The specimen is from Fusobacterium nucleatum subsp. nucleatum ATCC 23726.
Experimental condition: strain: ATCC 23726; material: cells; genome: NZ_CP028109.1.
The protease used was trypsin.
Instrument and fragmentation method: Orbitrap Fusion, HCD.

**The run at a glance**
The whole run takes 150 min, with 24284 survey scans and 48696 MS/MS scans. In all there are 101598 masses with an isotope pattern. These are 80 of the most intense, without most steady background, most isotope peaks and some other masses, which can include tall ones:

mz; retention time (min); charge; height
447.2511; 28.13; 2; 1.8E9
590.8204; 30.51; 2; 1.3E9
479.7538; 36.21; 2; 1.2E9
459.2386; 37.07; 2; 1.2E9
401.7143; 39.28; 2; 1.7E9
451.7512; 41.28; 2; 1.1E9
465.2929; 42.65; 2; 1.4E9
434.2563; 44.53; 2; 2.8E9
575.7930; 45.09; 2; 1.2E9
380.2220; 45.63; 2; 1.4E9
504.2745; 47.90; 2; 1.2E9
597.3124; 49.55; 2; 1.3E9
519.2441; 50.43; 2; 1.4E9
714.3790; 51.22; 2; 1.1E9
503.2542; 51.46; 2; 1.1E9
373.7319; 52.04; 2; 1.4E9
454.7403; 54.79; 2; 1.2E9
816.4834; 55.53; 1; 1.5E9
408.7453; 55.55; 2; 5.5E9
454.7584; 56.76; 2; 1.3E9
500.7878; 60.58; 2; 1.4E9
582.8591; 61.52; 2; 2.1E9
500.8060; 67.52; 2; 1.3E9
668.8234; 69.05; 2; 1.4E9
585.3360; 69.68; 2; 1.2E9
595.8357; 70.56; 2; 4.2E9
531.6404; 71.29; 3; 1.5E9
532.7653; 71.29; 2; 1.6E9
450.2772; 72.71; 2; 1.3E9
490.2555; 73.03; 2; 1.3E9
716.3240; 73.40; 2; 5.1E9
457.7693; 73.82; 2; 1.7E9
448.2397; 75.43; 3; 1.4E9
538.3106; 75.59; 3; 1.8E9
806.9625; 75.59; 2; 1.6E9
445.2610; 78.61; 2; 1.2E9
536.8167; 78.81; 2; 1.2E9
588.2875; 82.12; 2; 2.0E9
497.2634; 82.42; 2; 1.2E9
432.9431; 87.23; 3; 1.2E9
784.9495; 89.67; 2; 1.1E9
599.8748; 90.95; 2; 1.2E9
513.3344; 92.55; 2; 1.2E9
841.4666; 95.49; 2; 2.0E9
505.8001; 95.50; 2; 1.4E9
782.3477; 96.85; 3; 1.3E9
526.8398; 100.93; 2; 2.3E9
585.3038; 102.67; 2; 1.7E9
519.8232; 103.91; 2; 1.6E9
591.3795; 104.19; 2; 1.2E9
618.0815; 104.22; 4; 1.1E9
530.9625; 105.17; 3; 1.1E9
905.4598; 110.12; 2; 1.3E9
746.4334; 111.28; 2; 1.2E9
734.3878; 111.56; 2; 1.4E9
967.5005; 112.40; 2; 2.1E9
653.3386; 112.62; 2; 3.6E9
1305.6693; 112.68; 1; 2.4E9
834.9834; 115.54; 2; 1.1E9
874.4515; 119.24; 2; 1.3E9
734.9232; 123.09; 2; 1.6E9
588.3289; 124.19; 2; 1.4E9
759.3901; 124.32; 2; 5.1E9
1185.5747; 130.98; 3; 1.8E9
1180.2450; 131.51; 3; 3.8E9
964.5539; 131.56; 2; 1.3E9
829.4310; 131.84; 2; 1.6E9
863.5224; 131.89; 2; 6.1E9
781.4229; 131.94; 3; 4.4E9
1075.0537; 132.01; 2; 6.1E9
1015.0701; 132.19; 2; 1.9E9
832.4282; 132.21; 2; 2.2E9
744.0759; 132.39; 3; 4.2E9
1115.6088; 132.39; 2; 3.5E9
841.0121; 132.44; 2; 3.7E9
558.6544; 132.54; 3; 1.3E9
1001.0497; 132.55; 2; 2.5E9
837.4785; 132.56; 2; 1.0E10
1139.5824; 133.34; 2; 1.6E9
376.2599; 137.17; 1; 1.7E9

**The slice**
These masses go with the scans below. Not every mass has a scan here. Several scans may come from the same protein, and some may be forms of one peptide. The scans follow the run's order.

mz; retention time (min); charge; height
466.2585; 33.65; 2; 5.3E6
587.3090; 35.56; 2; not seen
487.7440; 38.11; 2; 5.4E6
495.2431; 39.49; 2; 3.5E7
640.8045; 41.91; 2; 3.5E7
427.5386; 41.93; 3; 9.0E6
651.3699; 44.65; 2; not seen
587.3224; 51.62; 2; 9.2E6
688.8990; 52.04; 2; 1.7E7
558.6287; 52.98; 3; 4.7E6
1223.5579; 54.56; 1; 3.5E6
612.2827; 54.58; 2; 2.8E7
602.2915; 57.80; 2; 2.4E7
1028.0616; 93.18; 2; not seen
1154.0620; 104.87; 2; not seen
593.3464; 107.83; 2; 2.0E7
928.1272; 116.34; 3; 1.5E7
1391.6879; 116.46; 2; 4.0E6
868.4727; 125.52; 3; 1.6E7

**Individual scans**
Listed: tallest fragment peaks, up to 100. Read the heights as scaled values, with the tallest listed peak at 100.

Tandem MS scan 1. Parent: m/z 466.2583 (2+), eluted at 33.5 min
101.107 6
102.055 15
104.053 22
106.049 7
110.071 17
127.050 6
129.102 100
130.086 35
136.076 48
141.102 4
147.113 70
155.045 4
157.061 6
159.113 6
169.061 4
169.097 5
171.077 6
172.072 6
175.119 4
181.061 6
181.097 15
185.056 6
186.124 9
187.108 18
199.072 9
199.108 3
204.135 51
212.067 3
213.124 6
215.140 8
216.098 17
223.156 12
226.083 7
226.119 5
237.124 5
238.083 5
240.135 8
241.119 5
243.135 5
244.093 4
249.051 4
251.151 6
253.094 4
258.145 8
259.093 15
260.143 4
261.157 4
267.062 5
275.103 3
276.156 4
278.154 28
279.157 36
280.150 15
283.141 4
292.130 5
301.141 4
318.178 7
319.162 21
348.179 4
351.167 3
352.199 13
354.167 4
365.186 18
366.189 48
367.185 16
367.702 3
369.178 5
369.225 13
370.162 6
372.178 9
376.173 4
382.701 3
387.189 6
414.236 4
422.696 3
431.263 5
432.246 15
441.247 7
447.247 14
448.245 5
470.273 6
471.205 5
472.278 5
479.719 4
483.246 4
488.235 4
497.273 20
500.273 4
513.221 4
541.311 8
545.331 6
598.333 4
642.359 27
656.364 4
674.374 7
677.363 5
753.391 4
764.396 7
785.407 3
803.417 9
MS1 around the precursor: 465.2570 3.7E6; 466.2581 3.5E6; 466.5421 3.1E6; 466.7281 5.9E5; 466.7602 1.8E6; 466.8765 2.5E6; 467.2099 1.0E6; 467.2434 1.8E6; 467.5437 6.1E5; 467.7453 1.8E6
Assigned peaks: 147.113 -> y1 +K, 204.135 -> y2 +G, 319.162 -> y3 +D, 432.246 -> y4 +L, 545.331 -> y5 +I, 674.374 -> y6 +E, 803.417 -> y7 +E, 258.145 -> b2 +KE, 387.189 -> b3 +E, 500.273 -> b4 +I, 785.407 -> b7 +LDG, 129.102 -> y1-H2O, 130.086 -> y1-NH3, 186.124 -> y2-H2O, 187.108 -> y2-NH3, 414.236 -> y4-H2O, 656.364 -> y6-H2O, 240.135 -> b2-H2O, 241.119 -> b2-NH3, 369.178 -> b3-H2O, 370.162 -> b3-NH3, 483.246 -> b4-NH3, 101.107 -> a1, 472.278 -> a4, 354.167 -> internal EEI-H2O, 372.178 -> internal EEI, 102.055 -> immonium E
ID: KEEILDGK (confidence 0.99)
Source protein: Ribonuclease Y (rny, Q8RHT2)

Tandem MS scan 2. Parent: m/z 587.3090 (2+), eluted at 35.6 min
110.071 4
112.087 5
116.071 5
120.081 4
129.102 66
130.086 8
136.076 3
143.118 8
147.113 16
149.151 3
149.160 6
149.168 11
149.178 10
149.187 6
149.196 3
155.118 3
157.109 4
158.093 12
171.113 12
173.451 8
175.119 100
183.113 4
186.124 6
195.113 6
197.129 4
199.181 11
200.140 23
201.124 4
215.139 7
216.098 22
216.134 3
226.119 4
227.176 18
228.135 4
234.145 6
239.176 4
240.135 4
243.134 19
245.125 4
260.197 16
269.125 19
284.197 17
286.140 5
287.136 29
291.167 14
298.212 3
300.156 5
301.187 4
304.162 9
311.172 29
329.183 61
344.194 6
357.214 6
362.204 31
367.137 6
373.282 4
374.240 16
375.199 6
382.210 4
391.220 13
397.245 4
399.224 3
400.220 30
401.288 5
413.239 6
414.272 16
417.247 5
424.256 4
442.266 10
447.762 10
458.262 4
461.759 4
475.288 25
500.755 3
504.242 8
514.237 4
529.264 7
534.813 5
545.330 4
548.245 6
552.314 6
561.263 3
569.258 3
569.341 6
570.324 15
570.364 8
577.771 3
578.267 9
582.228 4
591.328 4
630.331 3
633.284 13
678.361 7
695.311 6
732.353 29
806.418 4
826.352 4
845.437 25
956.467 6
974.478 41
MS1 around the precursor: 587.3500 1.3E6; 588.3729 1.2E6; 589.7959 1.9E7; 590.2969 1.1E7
Assigned peaks: 175.119 -> y1 +R, 304.162 -> y2 +E, 375.199 -> y3 +A, 504.242 -> y4 +E, 633.284 -> y5 +E, 732.353 -> y6 +V, 845.437 -> y7 +I, 974.478 -> y8 +E, 200.140 -> b2 +AK, 329.183 -> b3 +E, 442.266 -> b4 +I, 157.109 -> y1-H2O, 158.093 -> y1-NH3, 287.136 -> y2-NH3, 956.467 -> y8-H2O, 183.113 -> b2-NH3, 311.172 -> b3-H2O, 424.256 -> b4-H2O, 301.187 -> a3, 414.272 -> a4, 112.087 -> immonium R-NH3
ID: AKEIVEEAER (confidence 0.99)
Source protein: Ribonuclease Y (rny, Q8RHT2)

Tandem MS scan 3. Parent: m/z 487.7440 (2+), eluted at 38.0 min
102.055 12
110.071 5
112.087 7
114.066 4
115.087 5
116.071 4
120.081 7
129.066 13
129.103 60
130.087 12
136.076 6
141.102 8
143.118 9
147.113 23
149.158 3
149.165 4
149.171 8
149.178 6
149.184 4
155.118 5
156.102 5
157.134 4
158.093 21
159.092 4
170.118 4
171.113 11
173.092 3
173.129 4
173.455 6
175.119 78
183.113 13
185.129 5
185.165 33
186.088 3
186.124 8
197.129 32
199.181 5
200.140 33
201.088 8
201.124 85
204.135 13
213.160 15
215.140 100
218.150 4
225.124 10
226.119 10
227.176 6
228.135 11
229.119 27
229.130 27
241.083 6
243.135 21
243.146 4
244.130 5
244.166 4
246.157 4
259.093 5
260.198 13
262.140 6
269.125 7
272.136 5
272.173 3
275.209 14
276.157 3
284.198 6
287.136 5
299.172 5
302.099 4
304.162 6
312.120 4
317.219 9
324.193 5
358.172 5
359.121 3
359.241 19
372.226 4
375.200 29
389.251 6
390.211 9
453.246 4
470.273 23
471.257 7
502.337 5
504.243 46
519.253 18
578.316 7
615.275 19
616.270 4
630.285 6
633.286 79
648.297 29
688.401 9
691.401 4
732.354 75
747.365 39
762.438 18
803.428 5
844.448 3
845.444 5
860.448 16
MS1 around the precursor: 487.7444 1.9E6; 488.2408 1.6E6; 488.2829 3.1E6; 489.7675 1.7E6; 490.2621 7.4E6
Relative to scan 2, this peptide measures about 199.13 Da lighter. The peaks in common include scan 2's y1, y2, y3, y4, y5, y6 and y7. Moved by the same mass: that scan's b4 to 243.135 (b2 here).
Assigned peaks: 175.119 -> y1 +R, 304.162 -> y2 +E, 375.200 -> y3 +A, 504.243 -> y4 +E, 633.286 -> y5 +E, 732.354 -> y6 +V, 845.444 -> y7 +I, 243.135 -> b2 +EI, 158.093 -> y1-NH3, 287.136 -> y2-NH3, 358.172 -> y3-NH3, 615.275 -> y5-H2O, 225.124 -> b2-H2O, 324.193 -> b3-H2O, 102.055 -> a1, 215.140 -> a2, 112.087 -> immonium R-NH3
ID: EIVEEAER (confidence 0.99)
Source protein: Ribonuclease Y (rny, Q8RHT2)

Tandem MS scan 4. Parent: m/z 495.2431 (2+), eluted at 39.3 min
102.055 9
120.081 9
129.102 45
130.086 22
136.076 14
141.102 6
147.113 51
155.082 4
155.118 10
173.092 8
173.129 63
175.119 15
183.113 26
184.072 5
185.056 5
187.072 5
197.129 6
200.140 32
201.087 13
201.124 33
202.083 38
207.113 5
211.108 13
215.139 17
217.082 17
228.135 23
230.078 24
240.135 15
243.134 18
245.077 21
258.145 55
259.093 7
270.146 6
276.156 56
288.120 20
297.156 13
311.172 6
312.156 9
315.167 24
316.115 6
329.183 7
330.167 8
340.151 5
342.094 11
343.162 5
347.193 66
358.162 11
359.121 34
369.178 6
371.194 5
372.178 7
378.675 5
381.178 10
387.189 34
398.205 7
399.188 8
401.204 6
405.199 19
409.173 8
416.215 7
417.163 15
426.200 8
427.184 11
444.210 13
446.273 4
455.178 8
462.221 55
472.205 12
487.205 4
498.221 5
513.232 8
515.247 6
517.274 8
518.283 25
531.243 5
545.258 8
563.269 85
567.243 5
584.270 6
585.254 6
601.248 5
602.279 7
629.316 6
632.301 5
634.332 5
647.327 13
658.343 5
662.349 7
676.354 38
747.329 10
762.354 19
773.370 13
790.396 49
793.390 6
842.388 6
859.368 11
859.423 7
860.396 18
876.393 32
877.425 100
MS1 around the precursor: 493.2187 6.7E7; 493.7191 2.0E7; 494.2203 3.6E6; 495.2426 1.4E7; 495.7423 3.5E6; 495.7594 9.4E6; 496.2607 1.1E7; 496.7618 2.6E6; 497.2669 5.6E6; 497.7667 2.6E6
Assigned peaks: 147.113 -> y1 +K, 276.156 -> y2 +E, 405.199 -> y3 +E, 518.283 -> y4 +L, 647.327 -> y5 +E, 762.354 -> y6 +D, 876.393 -> y7 +N, 228.135 -> b2 +IN, 343.162 -> b3 +D, 472.205 -> b4 +E, 129.102 -> y1-H2O, 130.086 -> y1-NH3, 258.145 -> y2-H2O, 387.189 -> y3-H2O, 629.316 -> y5-H2O, 859.368 -> y7-NH3, 211.108 -> b2-NH3, 455.178 -> b4-NH3, 200.140 -> a2, 315.167 -> a3, 444.210 -> a4, 340.151 -> internal DEL-H2O, 358.162 -> internal DEL, 359.121 -> internal NDE, 372.178 -> internal ELE, 487.205 -> internal DELE, 102.055 -> immonium E
ID: INDELEEK (confidence 0.99)
Source protein: Ribonuclease Y (rny, Q8RHT2)
Probable second peptide in the scan: ISNLTDAEK (2+, m/z 495.76): 201.124 -> b2, 347.193 -> y3, 462.221 -> y4, 563.269 -> y5, 676.354 -> y6, 790.396 -> y7, 877.425 -> y8

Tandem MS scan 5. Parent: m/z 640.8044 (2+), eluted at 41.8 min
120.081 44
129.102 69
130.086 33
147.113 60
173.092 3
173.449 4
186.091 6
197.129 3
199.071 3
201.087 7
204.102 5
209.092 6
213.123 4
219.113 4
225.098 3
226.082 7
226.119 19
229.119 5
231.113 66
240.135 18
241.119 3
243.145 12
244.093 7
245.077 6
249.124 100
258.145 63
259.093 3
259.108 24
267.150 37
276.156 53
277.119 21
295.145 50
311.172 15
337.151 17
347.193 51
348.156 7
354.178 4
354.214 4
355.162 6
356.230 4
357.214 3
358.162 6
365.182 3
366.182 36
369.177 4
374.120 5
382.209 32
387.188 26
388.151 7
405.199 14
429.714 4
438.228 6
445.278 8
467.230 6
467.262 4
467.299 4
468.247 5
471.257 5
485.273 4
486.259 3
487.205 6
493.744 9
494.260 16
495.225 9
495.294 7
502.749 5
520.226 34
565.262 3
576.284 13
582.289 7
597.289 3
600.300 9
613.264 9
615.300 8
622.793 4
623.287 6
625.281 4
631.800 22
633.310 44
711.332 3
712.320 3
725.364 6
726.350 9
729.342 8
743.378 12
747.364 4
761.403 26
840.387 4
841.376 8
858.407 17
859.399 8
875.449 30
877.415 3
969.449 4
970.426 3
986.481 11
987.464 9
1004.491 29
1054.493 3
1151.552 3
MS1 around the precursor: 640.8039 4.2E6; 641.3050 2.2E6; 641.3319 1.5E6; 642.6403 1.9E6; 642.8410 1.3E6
Assigned peaks: 147.113 -> y1 +K, 276.156 -> y2 +E, 405.199 -> y3 +E, 520.226 -> y4 +D, 633.310 -> y5 +L, 761.403 -> y6 +K, 875.449 -> y7 +N, 438.228 -> y7++, 1004.491 -> y8 +E, 502.749 -> y8++, 1151.552 -> y9 +F, 576.284 -> y9++, 277.119 -> b2 +EF, 129.102 -> y1-H2O, 130.086 -> y1-NH3, 258.145 -> y2-H2O, 387.188 -> y3-H2O, 615.300 -> y5-H2O, 429.714 -> y7-NH3++, 986.481 -> y8-H2O, 987.464 -> y8-NH3, 493.744 -> y8-H2O++, 259.108 -> b2-H2O, 388.151 -> b3-H2O, 743.378 -> b6-H2O, 858.407 -> b7-H2O, 249.124 -> a2, 631.800 -> precursor-H2O++, 226.082 -> internal EN-H2O, 229.119 -> internal LD, 243.145 -> internal NK, 244.093 -> internal EN, 245.077 -> internal DE, 259.093 -> internal EE, 356.230 -> internal NKL, 357.214 -> internal KLD, 358.162 -> internal LDE, 374.120 -> internal DEE, 471.257 -> internal NKLD, 485.273 -> internal ENKL, 486.259 -> internal KLDE, 487.205 -> internal LDEE, 120.081 -> immonium F
ID: EFENKLDEEK (confidence 0.99)
Source protein: Ribonuclease Y (rny, Q8RHT2)

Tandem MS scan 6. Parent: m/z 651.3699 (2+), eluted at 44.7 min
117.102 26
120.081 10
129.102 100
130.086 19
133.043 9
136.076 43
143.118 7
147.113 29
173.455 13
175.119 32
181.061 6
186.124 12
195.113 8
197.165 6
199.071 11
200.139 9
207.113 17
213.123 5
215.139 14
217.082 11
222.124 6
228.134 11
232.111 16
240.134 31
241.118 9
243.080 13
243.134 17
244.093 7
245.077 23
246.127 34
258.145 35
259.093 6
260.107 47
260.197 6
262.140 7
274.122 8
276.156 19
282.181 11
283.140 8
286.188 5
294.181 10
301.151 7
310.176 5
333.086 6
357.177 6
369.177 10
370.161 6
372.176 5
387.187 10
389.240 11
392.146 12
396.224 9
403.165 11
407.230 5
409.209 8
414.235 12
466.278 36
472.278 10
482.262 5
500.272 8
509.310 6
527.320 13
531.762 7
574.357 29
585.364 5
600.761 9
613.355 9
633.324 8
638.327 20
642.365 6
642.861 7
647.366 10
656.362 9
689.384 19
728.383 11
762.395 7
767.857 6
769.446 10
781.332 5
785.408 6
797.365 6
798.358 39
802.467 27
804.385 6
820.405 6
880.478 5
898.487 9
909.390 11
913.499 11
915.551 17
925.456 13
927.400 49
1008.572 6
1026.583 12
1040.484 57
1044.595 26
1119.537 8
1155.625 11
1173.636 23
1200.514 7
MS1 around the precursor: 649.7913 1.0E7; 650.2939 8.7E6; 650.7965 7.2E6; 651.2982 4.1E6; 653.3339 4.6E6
Compared with scan 1, this peptide measures about 370.22 Da heavier. Recurring here: scan 1's b2, b3, b4, b7 and y1. Shifted by that mass: scan 1's y2 to 574.357 (y5 here), y3 to 689.384 (y6 here), y4 to 802.467 (y7 here), y5 to 915.551 (y8 here), y6 to 1044.595 (y9 here).
Assigned peaks: 147.113 -> y1 +K, 276.156 -> y2 +E, 389.240 -> y3 +I, 574.357 -> y5 +GK, 689.384 -> y6 +D, 802.467 -> y7 +L, 915.551 -> y8 +I, 1044.595 -> y9 +E, 1173.636 -> y10 +E, 258.145 -> b2 +KE, 387.187 -> b3 +E, 500.272 -> b4 +I, 613.355 -> b5 +L, 728.383 -> b6 +D, 785.408 -> b7 +G, 913.499 -> b8 +K, 1026.583 -> b9 +I, 1155.625 -> b10 +E, 129.102 -> y1-H2O, 130.086 -> y1-NH3, 240.134 -> b2-H2O, 241.118 -> b2-NH3, 369.177 -> b3-H2O, 370.161 -> b3-NH3, 482.262 -> b4-H2O, 1008.572 -> b9-H2O, 472.278 -> a4, 585.364 -> a5, 642.365 -> precursor-H2O++, 642.861 -> precursor-NH3++, 301.151 -> internal DGK, 372.176 -> internal EEI, 414.235 -> internal LDGK
ID: KEEILDGKIEK (confidence 0.99)
Source protein: Ribonuclease Y (rny, Q8RHT2)
Probable second peptide in the scan: ESVTTANEGHYDMVNRK (3+, m/z 650.97): 217.082 -> b2, 647.366 -> y5, 762.395 -> y6, 925.456 -> y7, 1119.537 -> y9

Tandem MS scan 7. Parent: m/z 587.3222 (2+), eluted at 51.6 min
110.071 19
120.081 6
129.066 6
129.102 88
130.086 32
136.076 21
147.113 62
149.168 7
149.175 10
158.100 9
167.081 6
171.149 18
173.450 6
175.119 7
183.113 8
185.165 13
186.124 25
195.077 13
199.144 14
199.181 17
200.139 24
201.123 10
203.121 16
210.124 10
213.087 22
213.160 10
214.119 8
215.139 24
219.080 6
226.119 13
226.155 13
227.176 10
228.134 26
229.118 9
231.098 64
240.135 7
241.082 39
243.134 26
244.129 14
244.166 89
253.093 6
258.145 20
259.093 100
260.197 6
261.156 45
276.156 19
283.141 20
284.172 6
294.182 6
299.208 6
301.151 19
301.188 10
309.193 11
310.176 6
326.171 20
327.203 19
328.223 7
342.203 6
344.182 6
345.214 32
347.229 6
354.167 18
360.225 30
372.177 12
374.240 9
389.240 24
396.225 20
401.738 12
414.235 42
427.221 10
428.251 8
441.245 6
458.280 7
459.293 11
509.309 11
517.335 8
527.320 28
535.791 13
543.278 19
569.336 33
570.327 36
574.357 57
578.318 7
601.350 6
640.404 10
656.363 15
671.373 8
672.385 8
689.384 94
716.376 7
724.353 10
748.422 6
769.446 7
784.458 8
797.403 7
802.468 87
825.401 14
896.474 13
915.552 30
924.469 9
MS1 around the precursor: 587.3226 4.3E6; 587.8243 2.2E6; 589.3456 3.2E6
Against scan 6, this peptide measures about 128.10 Da lighter. Shared peaks include scan 6's y1, y2, y3, y5, y6, y7 and y8. Shifted by that mass: that scan's b3 to 259.093 (b2 here), b4 to 372.177 (b3 here).
Assigned peaks: 147.113 -> y1 +K, 276.156 -> y2 +E, 389.240 -> y3 +I, 517.335 -> y4 +K, 574.357 -> y5 +G, 689.384 -> y6 +D, 802.468 -> y7 +L, 401.738 -> y7++, 915.552 -> y8 +I, 458.280 -> y8++, 259.093 -> b2 +EE, 372.177 -> b3 +I, 129.102 -> y1-H2O, 130.086 -> y1-NH3, 258.145 -> y2-H2O, 671.373 -> y6-H2O, 784.458 -> y7-H2O, 241.082 -> b2-H2O, 354.167 -> b3-H2O, 231.098 -> a2, 344.182 -> a3, 578.318 -> precursor-H2O++, 299.208 -> internal GKI, 301.151 -> internal DGK, 342.203 -> internal ILD, 414.235 -> internal LDGK, 428.251 -> internal GKIE
ID: EEILDGKIEK (confidence 0.99)
Source protein: Ribonuclease Y (rny, Q8RHT2)

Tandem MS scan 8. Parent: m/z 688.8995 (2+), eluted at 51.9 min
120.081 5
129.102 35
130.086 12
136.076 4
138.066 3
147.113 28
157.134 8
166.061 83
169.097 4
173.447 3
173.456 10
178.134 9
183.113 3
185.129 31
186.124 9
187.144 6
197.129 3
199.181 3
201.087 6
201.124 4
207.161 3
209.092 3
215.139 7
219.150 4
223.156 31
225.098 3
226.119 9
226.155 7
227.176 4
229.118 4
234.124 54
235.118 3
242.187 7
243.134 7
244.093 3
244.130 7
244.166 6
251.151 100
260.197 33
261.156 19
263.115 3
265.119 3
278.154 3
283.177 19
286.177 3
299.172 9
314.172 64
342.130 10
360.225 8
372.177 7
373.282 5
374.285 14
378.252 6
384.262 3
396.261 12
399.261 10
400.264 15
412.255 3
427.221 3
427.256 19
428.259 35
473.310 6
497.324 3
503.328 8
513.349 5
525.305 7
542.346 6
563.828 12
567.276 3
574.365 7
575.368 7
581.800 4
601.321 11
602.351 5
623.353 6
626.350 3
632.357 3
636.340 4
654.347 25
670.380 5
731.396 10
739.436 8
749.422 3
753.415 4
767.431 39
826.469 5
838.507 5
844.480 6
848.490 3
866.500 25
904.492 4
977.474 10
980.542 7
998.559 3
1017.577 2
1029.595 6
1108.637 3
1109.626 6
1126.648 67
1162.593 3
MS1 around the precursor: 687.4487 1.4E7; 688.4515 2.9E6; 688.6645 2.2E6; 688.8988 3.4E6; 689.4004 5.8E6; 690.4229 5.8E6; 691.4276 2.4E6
Assigned peaks: 147.113 -> y1 +K, 261.156 -> y2 +N, 360.225 -> y3 +V, 473.310 -> y4 +I, 602.351 -> y5 +E, 731.396 -> y6 +E, 844.480 -> y7 +I, 1029.595 -> y9 +GK, 1126.648 -> y10 +P, 563.828 -> y10++, 632.357 -> y11++ +H, 251.151 -> b2 +IH, 904.492 -> b8, 1017.577 -> b9 +I, 129.102 -> y1-H2O, 130.086 -> y1-NH3, 244.130 -> y2-NH3, 826.469 -> y7-H2O, 1108.637 -> y10-H2O, 1109.626 -> y10-NH3, 623.353 -> y11-H2O++, 223.156 -> a2, 283.177 -> internal PGK, 372.177 -> internal IEE, 396.261 -> internal PGKI, 525.305 -> internal PGKIE, 654.347 -> internal PGKIEE
ID: IHPGKIEEIVNK (confidence 0.99)
Source protein: Ribonuclease Y (rny, Q8RHT2)

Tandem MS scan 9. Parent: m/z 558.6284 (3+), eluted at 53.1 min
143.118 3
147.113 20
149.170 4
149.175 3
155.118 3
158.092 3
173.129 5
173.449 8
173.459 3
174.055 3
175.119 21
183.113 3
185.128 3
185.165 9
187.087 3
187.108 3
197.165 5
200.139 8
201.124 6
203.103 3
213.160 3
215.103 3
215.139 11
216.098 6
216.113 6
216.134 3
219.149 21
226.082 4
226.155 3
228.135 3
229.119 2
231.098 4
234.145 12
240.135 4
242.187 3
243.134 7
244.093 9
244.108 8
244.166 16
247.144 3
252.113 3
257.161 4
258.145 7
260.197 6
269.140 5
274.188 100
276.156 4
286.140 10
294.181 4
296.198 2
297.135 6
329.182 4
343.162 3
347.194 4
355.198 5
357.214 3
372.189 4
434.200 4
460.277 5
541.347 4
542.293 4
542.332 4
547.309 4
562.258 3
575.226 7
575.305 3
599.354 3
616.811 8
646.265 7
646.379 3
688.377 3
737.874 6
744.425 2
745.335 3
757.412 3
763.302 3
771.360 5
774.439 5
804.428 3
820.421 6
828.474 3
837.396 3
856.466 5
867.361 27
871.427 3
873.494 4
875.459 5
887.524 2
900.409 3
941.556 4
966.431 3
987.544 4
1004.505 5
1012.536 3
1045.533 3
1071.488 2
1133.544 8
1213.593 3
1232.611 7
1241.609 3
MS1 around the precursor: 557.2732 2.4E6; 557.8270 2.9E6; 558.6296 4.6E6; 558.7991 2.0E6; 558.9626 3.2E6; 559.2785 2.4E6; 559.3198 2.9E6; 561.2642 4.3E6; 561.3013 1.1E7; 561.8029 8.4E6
Against scan 2, the neutral mass is about 500.26 Da heavier. The peaks in common include that scan's b2 and b3. Moved by the same mass: scan 2's y2 to 804.428 (y7 here), y3 to 875.459 (y8 here), y4 to 1004.505 (y9 here), y5 to 1133.544 (y10 here), y6 to 1232.611 (y11 here).
Assigned peaks: 147.113 -> y1 +K, 234.145 -> y2 +S, 804.428 -> y7, 875.459 -> y8 +A, 1004.505 -> y9 +E, 1133.544 -> y10 +E, 1232.611 -> y11 +V, 616.811 -> y11++, 737.874 -> y13++ +EI, 200.139 -> b2 +AK, 329.182 -> b3 +E, 216.134 -> y2-H2O, 183.113 -> b2-NH3
ID: AKEIVEEAERDAVSK (confidence 0.90)
Source protein: Ribonuclease Y (rny, Q8RHT2)

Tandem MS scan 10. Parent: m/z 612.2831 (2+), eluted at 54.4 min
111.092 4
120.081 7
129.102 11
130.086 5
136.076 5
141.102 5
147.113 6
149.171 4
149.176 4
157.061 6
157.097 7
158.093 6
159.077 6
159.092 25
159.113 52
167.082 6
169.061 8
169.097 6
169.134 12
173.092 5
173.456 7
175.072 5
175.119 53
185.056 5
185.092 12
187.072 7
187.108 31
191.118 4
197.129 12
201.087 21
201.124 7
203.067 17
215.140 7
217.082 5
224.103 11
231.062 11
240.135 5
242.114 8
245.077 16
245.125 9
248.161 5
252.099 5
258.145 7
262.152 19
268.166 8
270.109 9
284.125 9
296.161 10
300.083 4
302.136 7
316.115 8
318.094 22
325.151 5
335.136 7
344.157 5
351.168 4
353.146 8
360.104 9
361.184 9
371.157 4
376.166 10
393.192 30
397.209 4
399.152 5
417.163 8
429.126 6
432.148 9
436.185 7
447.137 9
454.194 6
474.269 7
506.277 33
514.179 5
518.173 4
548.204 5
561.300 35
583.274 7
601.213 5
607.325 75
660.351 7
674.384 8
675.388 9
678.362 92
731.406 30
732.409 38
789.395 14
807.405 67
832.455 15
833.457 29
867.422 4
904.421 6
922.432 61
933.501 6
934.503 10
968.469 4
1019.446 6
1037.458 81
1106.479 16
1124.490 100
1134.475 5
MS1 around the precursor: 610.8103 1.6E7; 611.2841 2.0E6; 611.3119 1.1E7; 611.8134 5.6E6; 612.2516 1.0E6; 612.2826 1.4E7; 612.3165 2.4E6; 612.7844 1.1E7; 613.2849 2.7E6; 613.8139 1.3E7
Assigned peaks: 175.119 -> y1 +R, 262.152 -> y2 +S, 393.192 -> y3 +M, 506.277 -> y4 +L, 607.325 -> y5 +T, 678.362 -> y6 +A, 807.405 -> y7 +E, 922.432 -> y8 +D, 1037.458 -> y9 +D, 1124.490 -> y10 +S, 187.108 -> b2 +VS, 302.136 -> b3 +D, 417.163 -> b4 +D, 158.093 -> y1-NH3, 245.125 -> y2-NH3, 376.166 -> y3-NH3, 660.351 -> y6-H2O, 789.395 -> y7-H2O, 904.421 -> y8-H2O, 1019.446 -> y9-H2O, 1106.479 -> y10-H2O, 169.097 -> b2-H2O, 284.125 -> b3-H2O, 399.152 -> b4-H2O, 159.113 -> a2, 173.092 -> internal AT, 175.072 -> internal SD-CO, 185.056 -> internal SD-H2O, 197.129 -> internal TL-H2O, 201.087 -> internal EA, 203.067 -> internal SD, 215.140 -> internal TL, 217.082 -> internal DE-CO, 231.062 -> internal DD, 245.077 -> internal DE, 300.083 -> internal SDD-H2O, 316.115 -> internal DEA, 318.094 -> internal SDD, 360.104 -> internal DDE, 447.137 -> internal SDDE
ID: VSDDEATLMSR (confidence 0.99)
Source protein: Ribonuclease Y (rny, Q8RHT2)

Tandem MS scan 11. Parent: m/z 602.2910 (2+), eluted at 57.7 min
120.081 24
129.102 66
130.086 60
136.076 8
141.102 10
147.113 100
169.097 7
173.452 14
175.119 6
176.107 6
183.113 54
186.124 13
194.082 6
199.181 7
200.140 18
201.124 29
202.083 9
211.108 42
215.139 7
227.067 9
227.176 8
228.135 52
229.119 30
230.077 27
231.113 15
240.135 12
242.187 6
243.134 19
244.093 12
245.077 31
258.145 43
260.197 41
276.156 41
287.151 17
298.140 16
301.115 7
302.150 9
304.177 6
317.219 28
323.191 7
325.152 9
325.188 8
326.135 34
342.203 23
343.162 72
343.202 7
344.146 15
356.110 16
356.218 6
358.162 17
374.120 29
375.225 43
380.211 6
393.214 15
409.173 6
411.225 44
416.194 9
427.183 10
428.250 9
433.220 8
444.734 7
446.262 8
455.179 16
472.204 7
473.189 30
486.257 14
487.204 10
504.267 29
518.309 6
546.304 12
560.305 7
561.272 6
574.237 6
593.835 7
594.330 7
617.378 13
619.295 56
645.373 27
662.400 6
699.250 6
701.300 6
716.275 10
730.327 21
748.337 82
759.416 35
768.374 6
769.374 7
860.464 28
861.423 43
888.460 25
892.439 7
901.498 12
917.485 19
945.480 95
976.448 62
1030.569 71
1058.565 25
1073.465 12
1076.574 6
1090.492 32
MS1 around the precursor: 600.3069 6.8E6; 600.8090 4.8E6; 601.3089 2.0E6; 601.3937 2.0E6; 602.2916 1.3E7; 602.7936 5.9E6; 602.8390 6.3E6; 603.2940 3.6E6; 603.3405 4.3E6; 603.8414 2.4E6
Assigned peaks: 147.113 -> y1 +K, 276.156 -> y2 +E, 375.225 -> y3 +V, 504.267 -> y4 +E, 619.295 -> y5 +D, 748.337 -> y6 +E, 861.423 -> y7 +L, 976.448 -> y8 +D, 1090.492 -> y9 +N, 228.135 -> b2 +LN, 343.162 -> b3 +D, 129.102 -> y1-H2O, 130.086 -> y1-NH3, 258.145 -> y2-H2O, 486.257 -> y4-H2O, 730.327 -> y6-H2O, 1073.465 -> y9-NH3, 211.108 -> b2-NH3, 325.152 -> b3-H2O, 326.135 -> b3-NH3, 200.140 -> a2, 344.146 -> internal DEV, 356.110 -> internal EDE-H2O, 358.162 -> internal DLE, 374.120 -> internal EDE, 472.204 -> internal NDLE, 473.189 -> internal DLED, 487.204 -> internal LEDE
ID: LNDLEDEVEK (confidence 0.99)
Source protein: Ribonuclease Y (rny, Q8RHT2)
Probable second peptide in the scan: FRELVNEGLK (2+, m/z 602.84): 260.197 -> y2, 304.177 -> b2, 317.219 -> y3, 433.220 -> b3, 446.262 -> y4, 546.304 -> b4, 560.305 -> y5, 645.373 -> b5, 759.416 -> b6, 888.460 -> b7, 901.498 -> y8, 945.480 -> b8, 1058.565 -> b9

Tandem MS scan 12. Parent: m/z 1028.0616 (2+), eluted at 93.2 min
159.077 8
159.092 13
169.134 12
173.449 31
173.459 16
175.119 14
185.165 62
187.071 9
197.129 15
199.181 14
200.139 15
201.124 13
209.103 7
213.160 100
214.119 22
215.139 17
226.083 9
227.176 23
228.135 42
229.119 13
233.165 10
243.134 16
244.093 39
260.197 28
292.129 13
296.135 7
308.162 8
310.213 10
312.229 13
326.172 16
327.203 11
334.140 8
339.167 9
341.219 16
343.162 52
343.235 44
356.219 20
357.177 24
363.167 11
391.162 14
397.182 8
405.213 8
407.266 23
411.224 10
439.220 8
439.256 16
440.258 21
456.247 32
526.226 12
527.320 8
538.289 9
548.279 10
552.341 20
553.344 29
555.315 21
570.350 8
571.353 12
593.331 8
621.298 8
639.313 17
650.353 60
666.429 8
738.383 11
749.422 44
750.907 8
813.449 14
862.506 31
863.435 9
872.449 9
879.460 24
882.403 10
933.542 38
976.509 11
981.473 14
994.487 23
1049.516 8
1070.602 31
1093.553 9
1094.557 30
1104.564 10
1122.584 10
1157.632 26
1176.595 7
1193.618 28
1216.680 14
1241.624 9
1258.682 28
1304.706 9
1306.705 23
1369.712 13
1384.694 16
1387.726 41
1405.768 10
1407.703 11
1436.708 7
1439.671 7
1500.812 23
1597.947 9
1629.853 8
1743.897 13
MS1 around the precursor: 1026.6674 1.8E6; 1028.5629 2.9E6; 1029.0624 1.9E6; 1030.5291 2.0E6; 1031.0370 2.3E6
Assigned peaks: 260.197 -> y2 +IK, 407.266 -> y3 +F, 593.331 -> y5 +GE, 650.353 -> y6 +G, 749.422 -> y7 +V, 862.506 -> y8 +I, 933.542 -> y9 +A, 1070.602 -> y10 +H, 1157.632 -> y11 +S, 1258.682 -> y12 +T, 1387.726 -> y13 +E, 1500.812 -> y14 +I, 750.907 -> y14++, 1629.853 -> y15 +E, 1743.897 -> y16 +N, 872.449 -> y16++, 213.160 -> b2 +VL, 312.229 -> b3 +V, 555.315 -> b5 +NE, 1122.584 -> b10, 1193.618 -> b11 +A, 1306.705 -> b12 +I, 1405.768 -> b13 +V, 1369.712 -> y13-H2O, 538.289 -> b5-NH3, 1104.564 -> b10-H2O, 1176.595 -> b11-NH3, 185.165 -> a2, 527.320 -> a5, 159.077 -> internal GE-CO, 187.071 -> internal GE, 209.103 -> internal HA, 214.119 -> internal VN, 215.139 -> internal EI-CO, 226.083 -> internal NE-H2O, 243.134 -> internal EI, 244.093 -> internal NE, 296.135 -> internal SHA, 327.203 -> internal LVN, 334.140 -> internal GEF, 339.167 -> internal NEI-H2O, 341.219 -> internal AIVG, 343.162 -> internal VNE, 357.177 -> internal NEI, 391.162 -> internal GGEF, 397.182 -> internal TSHA, 456.247 -> internal LVNE
ID: VLVNEIETSHAIVGGEFIK (confidence 0.99)
Source protein: Ribonuclease Y (rny, Q8RHT2)

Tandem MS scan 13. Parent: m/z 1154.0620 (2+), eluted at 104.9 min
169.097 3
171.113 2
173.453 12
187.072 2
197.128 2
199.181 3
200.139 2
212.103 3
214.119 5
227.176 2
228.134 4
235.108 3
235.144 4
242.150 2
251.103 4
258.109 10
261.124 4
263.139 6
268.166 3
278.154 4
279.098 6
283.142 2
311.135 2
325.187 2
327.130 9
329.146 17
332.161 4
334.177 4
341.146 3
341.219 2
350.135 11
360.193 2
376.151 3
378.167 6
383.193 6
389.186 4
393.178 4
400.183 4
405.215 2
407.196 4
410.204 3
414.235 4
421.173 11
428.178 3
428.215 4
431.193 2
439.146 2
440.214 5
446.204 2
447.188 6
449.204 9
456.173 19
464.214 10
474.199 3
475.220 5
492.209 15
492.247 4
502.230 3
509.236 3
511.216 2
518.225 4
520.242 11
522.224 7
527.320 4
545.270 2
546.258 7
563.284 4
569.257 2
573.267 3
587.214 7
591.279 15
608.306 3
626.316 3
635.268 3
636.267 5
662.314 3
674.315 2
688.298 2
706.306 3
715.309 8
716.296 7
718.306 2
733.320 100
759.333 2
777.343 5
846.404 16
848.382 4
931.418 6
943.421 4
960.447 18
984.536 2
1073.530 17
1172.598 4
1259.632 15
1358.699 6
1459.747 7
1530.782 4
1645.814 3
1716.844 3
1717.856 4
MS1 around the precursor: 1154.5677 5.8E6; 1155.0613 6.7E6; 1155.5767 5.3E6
Assigned peaks: 278.154 -> y2 +MK, 407.196 -> y3 +E, 522.224 -> y4 +D, 636.267 -> y5 +N, 733.320 -> y6 +P, 846.404 -> y7 +L, 960.447 -> y8 +N, 1073.530 -> y9 +I, 1172.598 -> y10 +V, 1259.632 -> y11 +S, 1358.699 -> y12 +V, 1459.747 -> y13 +T, 1530.782 -> y14 +A, 1645.814 -> y15 +D, 1716.844 -> y16 +A, 214.119 -> b3 +AAA, 329.146 -> b4 +D, 492.209 -> b5 +Y, 591.279 -> b6 +V, 662.314 -> b7 +A, 777.343 -> b8 +D, 848.382 -> b9 +A, 261.124 -> y2-NH3, 389.186 -> y3-H2O, 715.309 -> y6-H2O, 716.296 -> y6-NH3, 943.421 -> y8-NH3, 311.135 -> b4-H2O, 474.199 -> b5-H2O, 573.267 -> b6-H2O, 759.333 -> b8-H2O, 931.418 -> b10-H2O, 464.214 -> a5, 563.284 -> a6, 171.113 -> internal VA, 187.072 -> internal AD, 200.139 -> internal IN-CO, 212.103 -> internal PN, 228.134 -> internal IN, 235.144 -> internal YV-CO, 251.103 -> internal DY-CO, 258.109 -> internal AAD, 263.139 -> internal YV, 279.098 -> internal DY, 325.187 -> internal NLP, 327.130 -> internal PND, 334.177 -> internal YVA, 341.219 -> internal INL, 350.135 -> internal ADY, 378.167 -> internal DYV, 414.235 -> internal SVIN, 421.173 -> internal AADY, 440.214 -> internal LPND, 449.204 -> internal ADYV, 456.173 -> internal PNDE, 587.214 -> internal PNDEM, 1717.856 -> y16 isotope
ID: AAADYVADATVSVINLPNDEMK (confidence 0.99)
Source protein: Ribonuclease Y (rny, Q8RHT2)

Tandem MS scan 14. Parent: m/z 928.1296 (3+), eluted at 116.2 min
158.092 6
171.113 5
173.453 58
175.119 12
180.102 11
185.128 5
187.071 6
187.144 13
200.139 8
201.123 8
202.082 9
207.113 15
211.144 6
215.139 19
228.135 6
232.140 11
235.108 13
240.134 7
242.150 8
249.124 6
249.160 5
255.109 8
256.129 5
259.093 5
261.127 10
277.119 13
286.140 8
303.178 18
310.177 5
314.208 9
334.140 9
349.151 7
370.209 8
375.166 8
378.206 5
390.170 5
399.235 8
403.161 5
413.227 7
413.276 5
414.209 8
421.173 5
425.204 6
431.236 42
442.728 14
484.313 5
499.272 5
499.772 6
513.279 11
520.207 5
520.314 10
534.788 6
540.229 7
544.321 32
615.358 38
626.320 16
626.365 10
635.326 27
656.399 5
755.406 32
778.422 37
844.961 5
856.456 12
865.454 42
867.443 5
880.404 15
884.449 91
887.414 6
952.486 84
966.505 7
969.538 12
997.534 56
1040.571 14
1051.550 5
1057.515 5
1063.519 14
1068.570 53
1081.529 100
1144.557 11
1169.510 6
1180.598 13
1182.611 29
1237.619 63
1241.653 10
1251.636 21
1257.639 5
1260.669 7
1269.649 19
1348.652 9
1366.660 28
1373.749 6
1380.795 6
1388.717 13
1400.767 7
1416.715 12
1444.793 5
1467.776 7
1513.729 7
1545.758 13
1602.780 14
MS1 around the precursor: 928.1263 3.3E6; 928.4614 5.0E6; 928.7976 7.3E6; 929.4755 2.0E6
Assigned peaks: 175.119 -> y1 +R, 232.140 -> y2 +G, 303.178 -> y3 +A, 431.236 -> y4 +Q, 544.321 -> y5 +I, 615.358 -> y6 +A, 778.422 -> y7 +Y, 865.454 -> y8 +S, 952.486 -> y9 +S, 1081.529 -> y10 +E, 1180.598 -> y11 +V, 1237.619 -> y12 +G, 1366.660 -> y13 +E, 1513.729 -> y14 +F, 399.235 -> b3 +RLE, 513.279 -> b4 +N, 626.365 -> b5 +L, 755.406 -> b6 +E, 378.206 -> b6++, 884.449 -> b7 +E, 442.728 -> b7++, 997.534 -> b8 +I, 499.272 -> b8++, 1068.570 -> b9 +A, 534.788 -> b9++, 1182.611 -> b10 +N, 1269.649 -> b11 +S, 635.326 -> b11++, 1416.715 -> b12 +F, 1545.758 -> b13 +E, 1602.780 -> b14 +G, 158.092 -> y1-NH3, 413.227 -> y4-H2O, 414.209 -> y4-NH3, 1063.519 -> y10-H2O, 1348.652 -> y13-H2O, 1051.550 -> b9-NH3, 1251.636 -> b11-H2O, 626.320 -> b11-H2O++, 856.456 -> a7, 969.538 -> a8, 1040.571 -> a9, 1241.653 -> a11, 1388.717 -> a12, 185.128 -> internal IA, 187.071 -> internal EG, 200.139 -> internal NL-CO, 202.082 -> internal NS, 207.113 -> internal SF-CO, 228.135 -> internal NL, 235.108 -> internal SF, 242.150 -> internal IQ, 249.124 -> internal FE-CO, 259.093 -> internal EE, 277.119 -> internal FE, 286.140 -> internal EGV, 334.140 -> internal FEG, 349.151 -> internal NSF, 370.209 -> internal IQAG, 421.173 -> internal SFEG, 499.772 -> b8++ isotope
ID: RLENLEEIANSFEGVESSYAIQAGR (confidence 0.99)
Source protein: Ribonuclease Y (rny, Q8RHT2)

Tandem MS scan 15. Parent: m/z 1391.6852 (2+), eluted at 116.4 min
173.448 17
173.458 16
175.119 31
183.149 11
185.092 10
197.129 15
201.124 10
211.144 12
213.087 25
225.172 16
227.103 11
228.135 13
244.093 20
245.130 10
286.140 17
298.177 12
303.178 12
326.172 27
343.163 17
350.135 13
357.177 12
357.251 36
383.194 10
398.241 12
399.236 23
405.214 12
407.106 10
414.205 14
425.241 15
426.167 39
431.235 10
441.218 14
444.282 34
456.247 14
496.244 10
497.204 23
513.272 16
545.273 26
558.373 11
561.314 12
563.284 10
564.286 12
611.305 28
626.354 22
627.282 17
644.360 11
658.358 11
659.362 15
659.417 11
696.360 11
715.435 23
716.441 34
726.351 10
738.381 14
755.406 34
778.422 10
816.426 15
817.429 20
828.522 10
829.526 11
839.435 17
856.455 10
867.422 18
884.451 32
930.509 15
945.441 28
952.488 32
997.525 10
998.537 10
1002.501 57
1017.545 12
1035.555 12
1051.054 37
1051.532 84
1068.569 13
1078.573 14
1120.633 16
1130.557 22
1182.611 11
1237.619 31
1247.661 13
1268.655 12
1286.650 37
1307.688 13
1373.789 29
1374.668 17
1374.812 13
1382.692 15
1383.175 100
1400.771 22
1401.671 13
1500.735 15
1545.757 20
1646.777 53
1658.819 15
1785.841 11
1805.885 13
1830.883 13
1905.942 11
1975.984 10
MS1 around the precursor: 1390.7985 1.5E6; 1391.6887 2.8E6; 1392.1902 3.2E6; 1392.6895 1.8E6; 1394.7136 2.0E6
Same neutral mass as scan 14, at another charge and at about the same time. The peaks in common include scan 14's b10, b13, y1, y3, y4, y7, y9 and y12.
Assigned peaks: 175.119 -> y1 +R, 303.178 -> y3 +AG, 431.235 -> y4 +Q, 778.422 -> y7 +YAI, 952.488 -> y9 +SS, 1237.619 -> y12 +GVE, 1785.841 -> y17, 399.236 -> b3 +RLE, 755.406 -> b6 +NLE, 884.451 -> b7 +E, 997.525 -> b8 +I, 1068.569 -> b9 +A, 1182.611 -> b10 +N, 1545.757 -> b13 +SFE, 1830.883 -> b16 +GVE, 738.381 -> b6-NH3, 867.422 -> b7-NH3, 856.455 -> a7, 1382.692 -> precursor-H2O++, 1383.175 -> precursor-NH3++, 286.140 -> internal EGV, 357.177 -> internal LEN, 998.537 -> b8 isotope
ID: RLENLEEIANSFEGVESSYAIQAGR (confidence 0.99)
Source protein: Ribonuclease Y (rny, Q8RHT2)

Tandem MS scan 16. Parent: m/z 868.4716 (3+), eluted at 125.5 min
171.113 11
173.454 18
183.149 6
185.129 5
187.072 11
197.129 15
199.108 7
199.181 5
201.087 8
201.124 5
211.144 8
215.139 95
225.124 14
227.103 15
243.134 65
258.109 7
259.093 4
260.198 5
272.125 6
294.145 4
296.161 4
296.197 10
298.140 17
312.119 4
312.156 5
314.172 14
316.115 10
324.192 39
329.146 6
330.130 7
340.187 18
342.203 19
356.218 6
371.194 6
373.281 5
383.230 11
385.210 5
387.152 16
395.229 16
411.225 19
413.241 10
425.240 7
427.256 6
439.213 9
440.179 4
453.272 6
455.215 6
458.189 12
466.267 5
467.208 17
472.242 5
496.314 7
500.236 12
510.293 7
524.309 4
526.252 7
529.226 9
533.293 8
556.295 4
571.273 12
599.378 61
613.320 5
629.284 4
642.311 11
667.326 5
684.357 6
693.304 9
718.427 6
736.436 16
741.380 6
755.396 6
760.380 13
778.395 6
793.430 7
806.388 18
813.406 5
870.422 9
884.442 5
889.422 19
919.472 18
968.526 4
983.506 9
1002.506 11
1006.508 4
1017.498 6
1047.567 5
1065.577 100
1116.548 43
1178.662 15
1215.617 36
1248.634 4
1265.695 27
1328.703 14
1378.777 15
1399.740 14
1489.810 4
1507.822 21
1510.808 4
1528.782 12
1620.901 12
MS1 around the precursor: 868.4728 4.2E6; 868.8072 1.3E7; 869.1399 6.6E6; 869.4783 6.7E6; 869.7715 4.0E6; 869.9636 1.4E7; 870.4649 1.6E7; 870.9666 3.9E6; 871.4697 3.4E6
Assigned peaks: 260.198 -> y2 +IK, 373.281 -> y3 +I, 599.378 -> y5 +PE, 736.436 -> y6 +H, 968.526 -> y8 +TM, 1065.577 -> y9 +P, 533.293 -> y9++, 1178.662 -> y10 +I, 1265.695 -> y11 +S, 1378.777 -> y12 +L, 1507.822 -> y13 +E, 1620.901 -> y14 +I, 243.134 -> b2 +EI, 342.203 -> b3 +V, 413.241 -> b4 +A, 870.422 -> b9, 983.506 -> b10 +L, 718.427 -> y6-H2O, 425.240 -> y7-H2O++, 1047.567 -> y9-H2O, 1489.810 -> y13-H2O, 225.124 -> b2-H2O, 324.192 -> b3-H2O, 395.229 -> b4-H2O, 466.267 -> b5-H2O, 215.139 -> a2, 171.113 -> internal VA, 183.149 -> internal IP-CO, 185.129 -> internal AL, 187.072 -> internal GE, 199.108 -> internal PT, 201.087 -> internal EA, 201.124 -> internal LS, 211.144 -> internal IP, 227.103 -> internal PE, 258.109 -> internal AGE, 259.093 -> internal EE, 296.161 -> internal EAL-H2O, 312.119 -> internal EEA-H2O, 314.172 -> internal EAL, 316.115 -> internal GEE, 329.146 -> internal AAGE, 330.130 -> internal EEA, 340.187 -> internal PEI, 356.218 -> internal LIE, 387.152 -> internal AGEE, 427.256 -> internal EALI, 453.272 -> internal PEII, 467.208 -> internal PTMH, 693.304 -> internal PTMHPE
ID: EIVAAGEEALIELSIPTMHPEIIK (confidence 0.99)
Source protein: Ribonuclease Y (rny, Q8RHT2)

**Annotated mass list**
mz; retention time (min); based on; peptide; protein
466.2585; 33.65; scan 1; KEEILDGK; rny
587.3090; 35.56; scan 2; AKEIVEEAER; rny
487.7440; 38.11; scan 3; EIVEEAER; rny
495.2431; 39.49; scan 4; INDELEEK; rny
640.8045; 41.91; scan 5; EFENKLDEEK; rny
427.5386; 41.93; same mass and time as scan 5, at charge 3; EFENKLDEEK; rny
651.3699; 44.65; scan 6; KEEILDGKIEK; rny
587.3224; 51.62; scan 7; EEILDGKIEK; rny
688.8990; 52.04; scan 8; IHPGKIEEIVNK; rny
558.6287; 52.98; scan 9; AKEIVEEAERDAVSK; rny
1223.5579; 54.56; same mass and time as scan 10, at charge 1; VSDDEATLMSR; rny
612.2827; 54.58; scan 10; VSDDEATLMSR; rny
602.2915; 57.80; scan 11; LNDLEDEVEK; rny
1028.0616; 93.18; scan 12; VLVNEIETSHAIVGGEFIK; rny
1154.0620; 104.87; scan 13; AAADYVADATVSVINLPNDEMK; rny
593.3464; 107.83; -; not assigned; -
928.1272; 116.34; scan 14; RLENLEEIANSFEGVESSYAIQAGR; rny
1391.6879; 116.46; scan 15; RLENLEEIANSFEGVESSYAIQAGR; rny
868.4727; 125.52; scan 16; EIVAAGEEALIELSIPTMHPEIIK; rny

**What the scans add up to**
- Scans 1, 2, 3, 4, 5, 6, 7, 8, 9, 10, 11, 12, 13, 14, 15 and 16: 15 peptides of Ribonuclease Y (rny, Q8RHT2). These scans cover residues 21-30, 35-49, 89-99, 110-117, 165-174, 189-210, 267-278, 286-309, 361-379, 432-456 and 467-477 of its 508 residues.